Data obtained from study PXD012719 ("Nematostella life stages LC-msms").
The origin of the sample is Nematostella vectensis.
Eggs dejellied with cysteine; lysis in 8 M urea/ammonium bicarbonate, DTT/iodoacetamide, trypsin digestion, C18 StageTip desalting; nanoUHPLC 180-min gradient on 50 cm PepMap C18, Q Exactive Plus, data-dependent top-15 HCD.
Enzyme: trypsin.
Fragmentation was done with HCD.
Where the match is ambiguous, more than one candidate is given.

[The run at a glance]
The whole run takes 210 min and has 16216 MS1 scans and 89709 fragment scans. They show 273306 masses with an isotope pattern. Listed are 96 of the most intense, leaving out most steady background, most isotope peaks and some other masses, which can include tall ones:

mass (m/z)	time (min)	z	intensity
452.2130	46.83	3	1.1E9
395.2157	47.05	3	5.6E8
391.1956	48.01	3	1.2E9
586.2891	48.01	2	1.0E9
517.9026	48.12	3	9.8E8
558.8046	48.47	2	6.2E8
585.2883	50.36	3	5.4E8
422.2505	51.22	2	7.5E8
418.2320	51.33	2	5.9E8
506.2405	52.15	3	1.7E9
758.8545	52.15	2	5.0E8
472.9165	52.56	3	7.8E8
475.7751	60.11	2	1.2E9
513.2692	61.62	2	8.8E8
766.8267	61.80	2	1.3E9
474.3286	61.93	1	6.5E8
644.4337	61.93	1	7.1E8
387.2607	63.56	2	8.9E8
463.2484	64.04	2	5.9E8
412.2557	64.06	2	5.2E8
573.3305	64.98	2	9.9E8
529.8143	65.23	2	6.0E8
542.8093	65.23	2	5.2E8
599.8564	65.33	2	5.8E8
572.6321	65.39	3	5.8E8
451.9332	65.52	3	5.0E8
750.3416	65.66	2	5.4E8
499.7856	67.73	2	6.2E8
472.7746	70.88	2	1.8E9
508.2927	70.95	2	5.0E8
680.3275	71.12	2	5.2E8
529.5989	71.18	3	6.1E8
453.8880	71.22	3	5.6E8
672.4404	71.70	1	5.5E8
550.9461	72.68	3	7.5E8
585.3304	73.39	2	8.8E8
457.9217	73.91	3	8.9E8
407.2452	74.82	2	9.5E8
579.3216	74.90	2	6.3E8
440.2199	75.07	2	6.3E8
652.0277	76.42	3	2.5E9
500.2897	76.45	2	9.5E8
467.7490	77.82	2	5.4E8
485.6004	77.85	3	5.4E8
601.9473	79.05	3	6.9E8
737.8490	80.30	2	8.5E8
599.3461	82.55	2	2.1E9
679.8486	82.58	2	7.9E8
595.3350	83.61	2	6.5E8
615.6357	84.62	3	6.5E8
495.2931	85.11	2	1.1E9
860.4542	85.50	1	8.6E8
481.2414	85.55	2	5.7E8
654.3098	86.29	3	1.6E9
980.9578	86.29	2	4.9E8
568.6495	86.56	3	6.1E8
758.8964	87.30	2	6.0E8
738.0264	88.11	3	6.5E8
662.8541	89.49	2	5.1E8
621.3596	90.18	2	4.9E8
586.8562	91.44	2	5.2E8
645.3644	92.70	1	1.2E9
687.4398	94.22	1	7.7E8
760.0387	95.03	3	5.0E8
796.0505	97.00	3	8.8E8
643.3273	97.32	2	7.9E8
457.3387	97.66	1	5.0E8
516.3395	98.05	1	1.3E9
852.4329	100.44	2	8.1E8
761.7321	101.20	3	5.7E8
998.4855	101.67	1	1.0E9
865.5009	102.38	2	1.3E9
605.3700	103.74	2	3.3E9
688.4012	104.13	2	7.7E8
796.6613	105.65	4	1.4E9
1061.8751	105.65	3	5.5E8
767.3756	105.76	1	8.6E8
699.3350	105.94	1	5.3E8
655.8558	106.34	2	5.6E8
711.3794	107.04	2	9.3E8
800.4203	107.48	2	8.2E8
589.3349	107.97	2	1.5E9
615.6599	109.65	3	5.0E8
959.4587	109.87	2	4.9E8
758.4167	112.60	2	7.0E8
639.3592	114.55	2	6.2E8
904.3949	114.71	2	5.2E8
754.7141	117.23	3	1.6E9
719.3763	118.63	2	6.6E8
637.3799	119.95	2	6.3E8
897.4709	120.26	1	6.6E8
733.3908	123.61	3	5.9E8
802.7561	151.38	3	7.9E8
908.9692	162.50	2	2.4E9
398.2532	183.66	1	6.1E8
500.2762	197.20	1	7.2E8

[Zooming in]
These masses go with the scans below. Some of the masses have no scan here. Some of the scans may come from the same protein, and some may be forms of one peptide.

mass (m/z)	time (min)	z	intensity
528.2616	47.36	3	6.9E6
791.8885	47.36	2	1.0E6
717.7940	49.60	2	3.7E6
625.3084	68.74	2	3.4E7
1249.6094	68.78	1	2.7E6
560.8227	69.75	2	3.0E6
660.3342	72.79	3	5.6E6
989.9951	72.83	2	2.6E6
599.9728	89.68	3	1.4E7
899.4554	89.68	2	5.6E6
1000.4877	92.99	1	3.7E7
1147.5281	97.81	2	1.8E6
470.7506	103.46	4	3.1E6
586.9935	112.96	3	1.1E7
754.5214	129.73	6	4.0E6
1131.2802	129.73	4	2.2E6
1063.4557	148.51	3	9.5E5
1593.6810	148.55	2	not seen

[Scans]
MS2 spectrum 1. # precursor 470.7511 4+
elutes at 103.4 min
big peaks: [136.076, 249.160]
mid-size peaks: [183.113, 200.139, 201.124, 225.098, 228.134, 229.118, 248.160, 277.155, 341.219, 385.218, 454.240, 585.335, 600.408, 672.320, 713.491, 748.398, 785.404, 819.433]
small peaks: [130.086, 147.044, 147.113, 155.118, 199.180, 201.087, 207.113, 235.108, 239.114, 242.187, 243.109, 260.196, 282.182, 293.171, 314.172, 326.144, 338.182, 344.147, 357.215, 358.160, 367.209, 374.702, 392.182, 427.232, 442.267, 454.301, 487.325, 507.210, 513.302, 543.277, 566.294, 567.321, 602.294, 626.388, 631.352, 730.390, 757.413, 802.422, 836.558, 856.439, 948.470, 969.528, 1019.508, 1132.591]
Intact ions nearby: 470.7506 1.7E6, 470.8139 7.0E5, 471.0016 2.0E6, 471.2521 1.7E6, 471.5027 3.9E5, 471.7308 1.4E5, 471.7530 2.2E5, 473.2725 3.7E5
Best match: YLDDLKAELAYISHTK
ID confidence: 0.99
Lower-ranked matches: none in contention
Explained peaks:
  130.086 y1-NH3+
  136.076 imm Y
  147.113 y1+
  183.113 internal IS-H2O
  200.139 internal KA
  201.087 internal AE
  201.124 internal IS
  207.113 internal AY-CO
  225.098 internal SH
  229.118 internal LD
  235.108 internal AY
  239.114 internal HT
  242.187 internal LK
  248.160 y2+
  249.160 a2+
  277.155 b2+
  293.171 y5++
  314.172 internal AEL
  326.144 internal SHT
  338.182 internal ISH
  344.147 internal LDD
  357.215 internal DLK
  367.209 y3-H2O+
  374.702 b6++
  385.218 y3+
  392.182 b3+
  442.267 internal LKAE
  454.240 y4-H2O+
  507.210 b4+
  567.321 y5-H2O+
  585.335 y5+
  748.398 b6+
  802.422 y14++
  819.433 b7+
  948.470 b8+
  1132.591 b10+

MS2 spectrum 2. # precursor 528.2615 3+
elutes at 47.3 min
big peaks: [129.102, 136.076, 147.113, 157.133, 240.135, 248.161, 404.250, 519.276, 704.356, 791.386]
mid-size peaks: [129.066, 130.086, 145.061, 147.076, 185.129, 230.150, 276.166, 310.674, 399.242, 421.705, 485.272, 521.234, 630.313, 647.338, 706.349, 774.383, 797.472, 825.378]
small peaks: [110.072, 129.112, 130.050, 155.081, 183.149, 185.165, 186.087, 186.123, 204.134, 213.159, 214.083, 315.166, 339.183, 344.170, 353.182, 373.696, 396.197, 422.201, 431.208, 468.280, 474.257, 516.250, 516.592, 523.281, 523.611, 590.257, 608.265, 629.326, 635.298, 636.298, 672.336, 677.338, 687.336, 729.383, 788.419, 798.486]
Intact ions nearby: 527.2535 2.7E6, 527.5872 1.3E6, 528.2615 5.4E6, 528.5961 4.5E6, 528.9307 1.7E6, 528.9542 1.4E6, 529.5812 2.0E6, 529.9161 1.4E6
Best match: ALKGDYGSSGQDGVTK
ID confidence: 0.99
Lower-ranked matches: none in contention
Explained peaks:
  129.102 y1-H2O+
  130.086 y1-NH3+
  136.076 imm Y
  145.061 internal GS
  147.113 y1+
  157.133 a2+
  185.129 b2+
  186.087 internal GQ
  186.123 internal KG
  230.150 y2-H2O+
  248.161 y2+
  315.166 y6-H2O++
  353.182 b7++
  396.197 y8++
  404.250 y4+
  431.208 b9-H2O++
  485.272 b5+
  519.276 y5+
  629.326 y6-H2O+
  647.338 y6+
  704.356 y7+
  774.383 b8-H2O+
  791.386 y8+

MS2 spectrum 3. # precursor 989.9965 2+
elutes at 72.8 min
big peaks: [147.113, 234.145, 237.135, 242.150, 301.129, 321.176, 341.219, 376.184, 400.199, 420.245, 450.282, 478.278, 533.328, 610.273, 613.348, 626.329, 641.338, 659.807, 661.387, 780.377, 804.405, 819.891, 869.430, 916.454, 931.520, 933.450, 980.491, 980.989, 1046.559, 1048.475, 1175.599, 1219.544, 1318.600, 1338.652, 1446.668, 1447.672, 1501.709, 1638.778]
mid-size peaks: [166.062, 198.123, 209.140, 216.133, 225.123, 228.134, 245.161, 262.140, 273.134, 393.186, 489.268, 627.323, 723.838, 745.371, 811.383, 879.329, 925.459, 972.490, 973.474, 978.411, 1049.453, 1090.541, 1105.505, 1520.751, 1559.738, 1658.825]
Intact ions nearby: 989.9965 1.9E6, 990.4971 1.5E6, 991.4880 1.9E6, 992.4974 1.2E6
Best match: LQVHYYEDGNVQLVSSK
ID confidence: 0.99
Lower-ranked matches: none in contention
Explained peaks:
  147.113 y1+
  209.140 internal VH-CO
  216.133 y2-H2O+
  225.123 b2-NH3+
  228.134 internal QV
  234.145 y2+
  237.135 internal VH
  242.150 b2+
  273.134 internal HY-CO
  301.129 internal HY
  321.176 y3+
  341.219 b3+
  400.199 internal VHY
  420.245 y4+
  450.282 a4+
  478.278 b4+
  533.328 y5+
  610.273 b10++
  613.348 a5+
  641.338 b5+
  659.807 b11++
  661.387 y6+
  723.838 b12++
  780.377 b13++
  804.405 b6+
  811.383 y14-NH3++
  819.891 y14++
  869.430 y15++
  931.520 y9+
  933.450 b7+
  980.989 parent-H2O++
  1046.559 y10+
  1048.475 b8+
  1105.505 b9+
  1175.599 y11+
  1219.544 b10+
  1318.600 b11+
  1338.652 y12+
  1446.668 b12+
  1447.672 b12+ 13C
  1501.709 y13+
  1559.738 b13+
  1638.778 y14+
  1658.825 b14+

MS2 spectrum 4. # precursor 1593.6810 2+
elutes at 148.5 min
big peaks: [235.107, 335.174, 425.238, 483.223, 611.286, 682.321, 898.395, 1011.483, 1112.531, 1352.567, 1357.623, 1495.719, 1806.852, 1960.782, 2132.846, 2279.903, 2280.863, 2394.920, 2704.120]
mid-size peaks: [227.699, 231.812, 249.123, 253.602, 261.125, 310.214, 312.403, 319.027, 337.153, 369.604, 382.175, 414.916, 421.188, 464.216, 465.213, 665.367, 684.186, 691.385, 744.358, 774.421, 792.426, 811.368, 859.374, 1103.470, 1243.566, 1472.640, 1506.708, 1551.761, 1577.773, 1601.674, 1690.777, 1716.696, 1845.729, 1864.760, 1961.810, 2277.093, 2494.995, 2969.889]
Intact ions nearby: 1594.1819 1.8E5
Best match: YAFTPLVDFGDDEDEDNMTLSEAFEGMK
ID confidence: 0.99
Lower-ranked matches: none in contention
Explained peaks:
  235.107 b2+
  249.123 internal FT
  261.125 y2-NH3+
  310.214 internal PLV
  335.174 y3+
  382.175 b3+
  425.238 internal PLVD
  464.216 y4+
  465.213 b4-H2O+
  483.223 b4+
  611.286 y5+
  682.321 y6+
  774.421 b7-H2O+
  792.426 b7+
  811.368 y7+
  898.395 y8+
  1011.483 y9+
  1112.531 y10+
  1243.566 y11+
  1352.567 y24++
  1357.623 y12+
  1472.640 y13+
  1601.674 y14+
  1716.696 y15+
  1845.729 y16+
  1960.782 y17+
  2132.846 y19+
  2279.903 y20+
  2394.920 y21+
  2704.120 y24+

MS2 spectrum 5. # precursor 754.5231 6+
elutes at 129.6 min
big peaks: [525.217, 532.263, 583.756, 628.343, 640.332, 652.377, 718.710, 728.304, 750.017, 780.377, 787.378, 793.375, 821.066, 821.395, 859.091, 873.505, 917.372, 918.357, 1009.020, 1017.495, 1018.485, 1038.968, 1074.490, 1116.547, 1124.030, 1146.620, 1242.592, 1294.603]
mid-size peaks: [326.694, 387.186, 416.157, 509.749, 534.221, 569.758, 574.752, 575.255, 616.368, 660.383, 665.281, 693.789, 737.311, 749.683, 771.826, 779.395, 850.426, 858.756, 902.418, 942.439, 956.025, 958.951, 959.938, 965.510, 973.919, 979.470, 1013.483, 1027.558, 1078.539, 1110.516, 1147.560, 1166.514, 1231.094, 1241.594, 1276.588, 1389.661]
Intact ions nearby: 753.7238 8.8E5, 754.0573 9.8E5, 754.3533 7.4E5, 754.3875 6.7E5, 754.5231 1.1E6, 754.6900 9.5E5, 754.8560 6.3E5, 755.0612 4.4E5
Best match: DHYPHGVC[+57.0215]TVYGSSTDGLITIVAC[+57.0215]LEDHKFEPQNFWNGR at M+2
ID confidence: 0.99
Lower-ranked matches: none in contention
Explained peaks:
  387.186 internal TDGL
  416.157 b3+
  509.749 y8++
  525.217 b9-H2O++
  532.263 y4+
  534.221 b9++
  574.752 b10-H2O++
  575.255 b10-H2O++ 13C
  583.756 b10++
  665.281 b11++
  693.789 b12++
  728.304 b13-H2O++
  737.311 b13++
  749.683 y18+++
  750.017 y18+++ 13C
  771.826 b14-H2O++
  780.377 y12++
  787.378 y19+++
  793.375 y6+
  821.066 y20+++
  821.395 y20+++ 13C
  858.756 y21+++
  859.091 y21+++ 13C
  902.418 y14++
  917.372 b17++
  958.951 y15++
  973.919 b18++
  1018.485 y8+
  1038.968 y16++
  1074.490 y17++
  1124.030 y18++
  1166.514 b10+
  1231.094 y20++
  1276.588 y10-H2O+
  1294.603 y10+

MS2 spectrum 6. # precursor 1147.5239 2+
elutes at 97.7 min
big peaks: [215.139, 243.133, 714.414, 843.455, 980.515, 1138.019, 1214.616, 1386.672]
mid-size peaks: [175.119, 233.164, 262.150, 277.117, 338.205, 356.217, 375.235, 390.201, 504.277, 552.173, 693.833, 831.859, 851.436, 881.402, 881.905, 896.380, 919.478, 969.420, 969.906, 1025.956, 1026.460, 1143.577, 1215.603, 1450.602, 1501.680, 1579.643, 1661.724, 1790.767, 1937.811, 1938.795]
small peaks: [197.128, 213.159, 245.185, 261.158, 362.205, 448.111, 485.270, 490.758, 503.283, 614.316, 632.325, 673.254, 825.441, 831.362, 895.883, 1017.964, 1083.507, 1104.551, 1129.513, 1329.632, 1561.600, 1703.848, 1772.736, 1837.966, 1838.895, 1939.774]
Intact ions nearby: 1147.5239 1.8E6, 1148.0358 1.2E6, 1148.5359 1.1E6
Best match: EILFEC[+57.0215]DGDAYHEPIELSR at M+1
ID confidence: 0.99
Lower-ranked matches: none in contention
Explained peaks:
  175.119 y1+
  215.139 a2+
  233.164 internal LF-CO
  243.133 b2+
  261.158 internal LF
  262.150 y2+
  277.117 internal FE
  338.205 b3-H2O+
  356.217 b3+
  375.235 y3+
  390.201 internal LFE
  448.111 internal C[+57.0215]DGD
  485.270 b4-H2O+
  503.283 b4+
  504.277 y4+
  552.173 internal FEC[+57.0215]D
  614.316 b5-H2O+
  632.325 b5+
  693.833 y12++
  714.414 y6+
  825.441 y7-H2O+
  831.362 y14++
  831.859 y14++ 13C
  843.455 y7+
  895.883 y15++
  896.380 y15++ 13C
  969.420 y16++
  980.515 y8+
  1025.956 y17++
  1026.460 y17++ 13C
  1138.019 parent-H2O++
  1143.577 y9+
  1214.616 y10+
  1329.632 y11+
  1386.672 y12+
  1450.602 b12+
  1501.680 y13+
  1579.643 b13+
  1661.724 y14+
  1772.736 y15-H2O+
  1790.767 y15+
  1937.811 y16+

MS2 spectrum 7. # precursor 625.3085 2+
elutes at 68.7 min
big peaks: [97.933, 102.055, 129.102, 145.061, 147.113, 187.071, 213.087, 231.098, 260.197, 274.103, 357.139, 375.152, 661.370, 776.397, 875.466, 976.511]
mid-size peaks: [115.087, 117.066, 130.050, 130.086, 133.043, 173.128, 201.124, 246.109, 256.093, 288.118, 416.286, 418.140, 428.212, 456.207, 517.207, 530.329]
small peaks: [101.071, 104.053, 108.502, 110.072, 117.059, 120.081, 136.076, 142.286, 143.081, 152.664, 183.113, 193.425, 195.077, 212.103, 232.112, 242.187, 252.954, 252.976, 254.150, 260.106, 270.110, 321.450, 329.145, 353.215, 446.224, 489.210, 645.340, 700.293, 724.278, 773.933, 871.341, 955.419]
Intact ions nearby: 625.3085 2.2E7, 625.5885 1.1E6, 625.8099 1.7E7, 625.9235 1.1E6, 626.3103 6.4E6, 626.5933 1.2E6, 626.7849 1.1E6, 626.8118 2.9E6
Best match: SGETVDMNGVLK
ID confidence: 0.99
Lower-ranked matches: none in contention
Explained peaks:
  102.055 imm E
  104.053 imm M
  117.066 a2+
  129.102 y1-H2O+
  130.086 y1-NH3+
  145.061 b2+
  147.113 y1+
  173.128 internal TV-CO
  183.113 internal TV-H2O
  187.071 internal GE
  201.124 internal TV
  213.087 internal ET-H2O
  231.098 internal ET
  242.187 y2-H2O+
  246.109 a3+
  256.093 b3-H2O+
  260.197 y2+
  270.110 internal GET-H2O
  274.103 b3+
  288.118 internal GET
  357.139 b4-H2O+
  375.152 b4+
  416.286 y4+
  418.140 internal DMNG
  456.207 b5-H2O+
  530.329 y5+
  661.370 y6+
  776.397 y7+
  875.466 y8+
  976.511 y9+

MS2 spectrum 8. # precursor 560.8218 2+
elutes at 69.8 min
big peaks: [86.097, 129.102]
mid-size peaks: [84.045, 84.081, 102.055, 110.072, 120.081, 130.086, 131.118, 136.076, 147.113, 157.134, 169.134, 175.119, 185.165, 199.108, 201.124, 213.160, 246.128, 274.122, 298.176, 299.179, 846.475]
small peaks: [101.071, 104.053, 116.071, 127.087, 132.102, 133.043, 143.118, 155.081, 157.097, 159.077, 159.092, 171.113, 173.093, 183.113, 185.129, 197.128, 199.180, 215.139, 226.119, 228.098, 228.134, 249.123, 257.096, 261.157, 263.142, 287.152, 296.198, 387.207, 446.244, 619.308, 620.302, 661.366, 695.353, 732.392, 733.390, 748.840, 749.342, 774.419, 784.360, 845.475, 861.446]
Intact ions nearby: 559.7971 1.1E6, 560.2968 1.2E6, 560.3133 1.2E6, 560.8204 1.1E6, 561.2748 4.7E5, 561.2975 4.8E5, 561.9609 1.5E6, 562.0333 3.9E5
Best match: no reliable match

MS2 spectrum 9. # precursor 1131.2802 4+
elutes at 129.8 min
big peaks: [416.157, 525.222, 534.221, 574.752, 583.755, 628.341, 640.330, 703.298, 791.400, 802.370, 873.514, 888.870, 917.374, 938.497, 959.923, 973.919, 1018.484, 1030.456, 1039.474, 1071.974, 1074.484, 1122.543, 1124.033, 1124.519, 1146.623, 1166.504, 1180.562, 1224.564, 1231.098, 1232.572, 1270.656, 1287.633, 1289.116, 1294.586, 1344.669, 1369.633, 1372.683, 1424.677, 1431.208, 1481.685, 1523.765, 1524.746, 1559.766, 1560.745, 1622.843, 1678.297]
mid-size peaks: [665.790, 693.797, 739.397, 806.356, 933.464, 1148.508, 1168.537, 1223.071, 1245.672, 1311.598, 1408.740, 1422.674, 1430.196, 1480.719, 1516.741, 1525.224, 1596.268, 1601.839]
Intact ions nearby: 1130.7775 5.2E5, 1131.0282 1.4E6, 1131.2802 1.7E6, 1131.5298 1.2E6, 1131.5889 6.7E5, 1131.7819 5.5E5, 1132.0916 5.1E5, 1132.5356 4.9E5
Best match: DHYPHGVC[+57.0215]TVYGSSTDGLITIVAC[+57.0215]LEDHKFEPQNFWNGR at M+2
ID confidence: 0.99
Lower-ranked matches: none in contention
Explained peaks:
  416.157 b3+
  525.222 b9-H2O++
  534.221 b9++
  574.752 b10-H2O++
  583.755 b10++
  693.797 b12++
  806.356 b7+
  888.870 b16++
  917.374 b17++
  973.919 b18++
  1018.484 y8+
  1030.456 b19++
  1071.974 b20-H2O++
  1074.484 y17++
  1124.033 y18++
  1148.508 b10-H2O+
  1166.504 b10+
  1180.562 y19++
  1231.098 y20++
  1287.633 y21++
  1294.586 y10+
  1372.683 y23++
  1422.674 y11+
  1430.196 y24++
  1480.719 y25++
  1559.766 y12+
  1596.268 y28++
  1678.297 b30-H2O++

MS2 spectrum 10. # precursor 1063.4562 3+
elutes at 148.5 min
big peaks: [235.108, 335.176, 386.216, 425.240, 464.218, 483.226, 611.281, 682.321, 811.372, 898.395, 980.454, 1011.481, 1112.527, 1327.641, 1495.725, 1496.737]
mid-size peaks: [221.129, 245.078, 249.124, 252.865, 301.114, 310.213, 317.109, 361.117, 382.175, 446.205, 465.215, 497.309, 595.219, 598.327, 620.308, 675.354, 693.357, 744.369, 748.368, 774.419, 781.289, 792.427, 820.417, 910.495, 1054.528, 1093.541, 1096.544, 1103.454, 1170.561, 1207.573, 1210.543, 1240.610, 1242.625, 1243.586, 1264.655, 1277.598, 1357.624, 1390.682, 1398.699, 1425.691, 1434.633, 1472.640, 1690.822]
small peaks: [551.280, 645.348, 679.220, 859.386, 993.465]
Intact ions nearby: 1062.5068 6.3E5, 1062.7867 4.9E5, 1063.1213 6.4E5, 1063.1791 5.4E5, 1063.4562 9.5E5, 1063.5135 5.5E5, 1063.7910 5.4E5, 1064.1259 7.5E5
Best match: YAFTPLVDFGDDEDEDNMTLSEAFEGMK at M+2
ID confidence: 0.99
Lower-ranked matches: none in contention
Explained peaks:
  221.129 internal FT-CO
  235.108 b2+
  245.078 internal DE
  249.124 internal FT
  310.213 internal PLV
  335.176 y3+
  361.117 internal DNM
  382.175 b3+
  425.240 internal PLVD
  446.205 y4-H2O+
  464.218 y4+
  465.215 b4-H2O+
  483.226 b4+
  611.281 y5+
  675.354 b6-H2O+
  682.321 y6+
  693.357 b6+
  774.419 b7-H2O+
  792.427 b7+
  811.372 y7+
  898.395 y8+
  993.465 y9-H2O+
  1011.481 y9+
  1054.528 b9+
  1093.541 b10-H2O+
  1112.527 y10+
  1243.586 y11+
  1357.624 y12+
  1472.640 y13+

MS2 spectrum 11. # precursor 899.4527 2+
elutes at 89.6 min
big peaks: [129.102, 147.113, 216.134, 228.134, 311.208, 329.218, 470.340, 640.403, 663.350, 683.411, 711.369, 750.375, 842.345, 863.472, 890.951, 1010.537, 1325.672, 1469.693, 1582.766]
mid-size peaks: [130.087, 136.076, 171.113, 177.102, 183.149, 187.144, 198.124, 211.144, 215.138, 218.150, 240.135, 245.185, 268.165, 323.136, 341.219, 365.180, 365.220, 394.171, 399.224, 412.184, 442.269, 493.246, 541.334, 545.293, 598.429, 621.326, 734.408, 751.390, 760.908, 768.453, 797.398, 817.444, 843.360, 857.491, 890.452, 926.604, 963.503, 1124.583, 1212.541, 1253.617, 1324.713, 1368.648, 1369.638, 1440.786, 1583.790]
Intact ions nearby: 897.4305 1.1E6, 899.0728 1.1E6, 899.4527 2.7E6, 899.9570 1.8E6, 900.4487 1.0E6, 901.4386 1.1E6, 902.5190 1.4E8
Best match: GFFC[+57.0215]NDMSIQKPLLK
ID confidence: 0.90
Lower-ranked matches: none in contention
Explained peaks:
  129.102 y1-H2O+
  130.087 y1-NH3+
  147.113 y1+
  177.102 a2+
  598.429 y5+
  890.452 parent-H2O++
  890.951 parent-H2O++ 13C
  926.604 y8+

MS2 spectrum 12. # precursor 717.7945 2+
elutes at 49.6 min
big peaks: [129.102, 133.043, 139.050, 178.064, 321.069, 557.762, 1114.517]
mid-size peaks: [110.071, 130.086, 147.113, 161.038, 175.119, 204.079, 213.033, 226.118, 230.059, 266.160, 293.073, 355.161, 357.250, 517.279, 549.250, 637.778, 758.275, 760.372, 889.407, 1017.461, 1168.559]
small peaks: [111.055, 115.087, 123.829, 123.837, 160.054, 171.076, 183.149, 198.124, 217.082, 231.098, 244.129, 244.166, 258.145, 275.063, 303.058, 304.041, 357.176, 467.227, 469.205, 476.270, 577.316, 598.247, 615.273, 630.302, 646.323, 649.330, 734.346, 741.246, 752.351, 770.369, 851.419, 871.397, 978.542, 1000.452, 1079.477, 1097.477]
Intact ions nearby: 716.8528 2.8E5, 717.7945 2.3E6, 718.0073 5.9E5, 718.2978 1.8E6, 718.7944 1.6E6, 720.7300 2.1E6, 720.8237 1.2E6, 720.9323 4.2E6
Best match: C[+57.0215]C[+57.0215]PQENEC[+57.0215]PLK
ID confidence: 0.99
Lower-ranked matches: none in contention
Explained peaks:
  129.102 y1-H2O+
  130.086 y1-NH3+
  133.043 a1+
  147.113 y1+
  198.124 internal PQ-CO
  226.118 internal PQ
  293.073 a2+
  303.058 b2-H2O+
  321.069 b2+
  355.161 internal PQE
  357.250 y3+
  469.205 internal PQEN
  517.279 y4+
  549.250 y9-NH3++
  557.762 y9++
  598.247 internal PQENE
  637.778 y10++
  646.323 y5+
  758.275 internal PQENEC[+57.0215]
  760.372 y6+
  871.397 y7-H2O+
  889.407 y7+
  1017.461 y8+
  1114.517 y9+

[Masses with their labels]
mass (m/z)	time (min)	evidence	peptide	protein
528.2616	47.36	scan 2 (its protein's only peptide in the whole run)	ALKGDYGSSGQDGVTK	Tetraspanin (A7SLY4) (rests on one peptide)
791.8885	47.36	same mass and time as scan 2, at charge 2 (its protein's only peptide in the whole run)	ALKGDYGSSGQDGVTK	Tetraspanin (A7SLY4) (rests on one peptide)
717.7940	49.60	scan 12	C[+57.0215]C[+57.0215]PQENEC[+57.0215]PLK	Uncharacterized protein (A7S7H1)
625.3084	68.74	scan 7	SGETVDMNGVLK	F-actin-capping protein subunit alpha (A7S181)
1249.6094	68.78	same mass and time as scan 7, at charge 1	SGETVDMNGVLK	F-actin-capping protein subunit alpha (A7S181)
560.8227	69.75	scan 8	unknown	-
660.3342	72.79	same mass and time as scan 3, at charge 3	LQVHYYEDGNVQLVSSK	F-actin-capping protein subunit alpha (A7S181)
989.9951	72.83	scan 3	LQVHYYEDGNVQLVSSK	F-actin-capping protein subunit alpha (A7S181)
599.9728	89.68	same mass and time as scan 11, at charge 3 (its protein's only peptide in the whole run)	GFFC[+57.0215]NDMSIQKPLLK	Phosphatidic acid phosphatase type 2/haloperoxidase domain-containing protein (A7SMY4) (rests on one peptide)
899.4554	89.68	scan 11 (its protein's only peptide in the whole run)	GFFC[+57.0215]NDMSIQKPLLK	Phosphatidic acid phosphatase type 2/haloperoxidase domain-containing protein (A7SMY4) (rests on one peptide)
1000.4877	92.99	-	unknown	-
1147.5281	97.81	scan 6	EILFEC[+57.0215]DGDAYHEPIELSR at M+1	FYVE zinc finger domain-containing protein (A7S7Z7)
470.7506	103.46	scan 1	YLDDLKAELAYISHTK	Uncharacterized protein (A7S7H1)
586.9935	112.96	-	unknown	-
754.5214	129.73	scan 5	DHYPHGVC[+57.0215]TVYGSSTDGLITIVAC[+57.0215]LEDHKFEPQNFWNGR at M+2	F-actin-capping protein subunit alpha (A7S181)
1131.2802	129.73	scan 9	DHYPHGVC[+57.0215]TVYGSSTDGLITIVAC[+57.0215]LEDHKFEPQNFWNGR at M+2	F-actin-capping protein subunit alpha (A7S181)
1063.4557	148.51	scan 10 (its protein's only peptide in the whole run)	YAFTPLVDFGDDEDEDNMTLSEAFEGMK at M+2	GOST seven transmembrane domain-containing protein (A7S1F2) (rests on one peptide)
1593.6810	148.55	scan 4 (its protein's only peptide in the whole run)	YAFTPLVDFGDDEDEDNMTLSEAFEGMK	GOST seven transmembrane domain-containing protein (A7S1F2) (rests on one peptide)

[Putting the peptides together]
- Scans 1 and 12: 2 peptides of Uncharacterized protein (NEMVEDRAFT_v1g207979, A7S7H1). These scans cover residues 86-96 and 279-294 of its 298 residues.
- Scans 3, 5, 7 and 9: 3 peptides of F-actin-capping protein subunit alpha (NEMVEDRAFT_v1g242138, A7S181). These scans cover residues 133-171 and 183-211 of its 287 residues.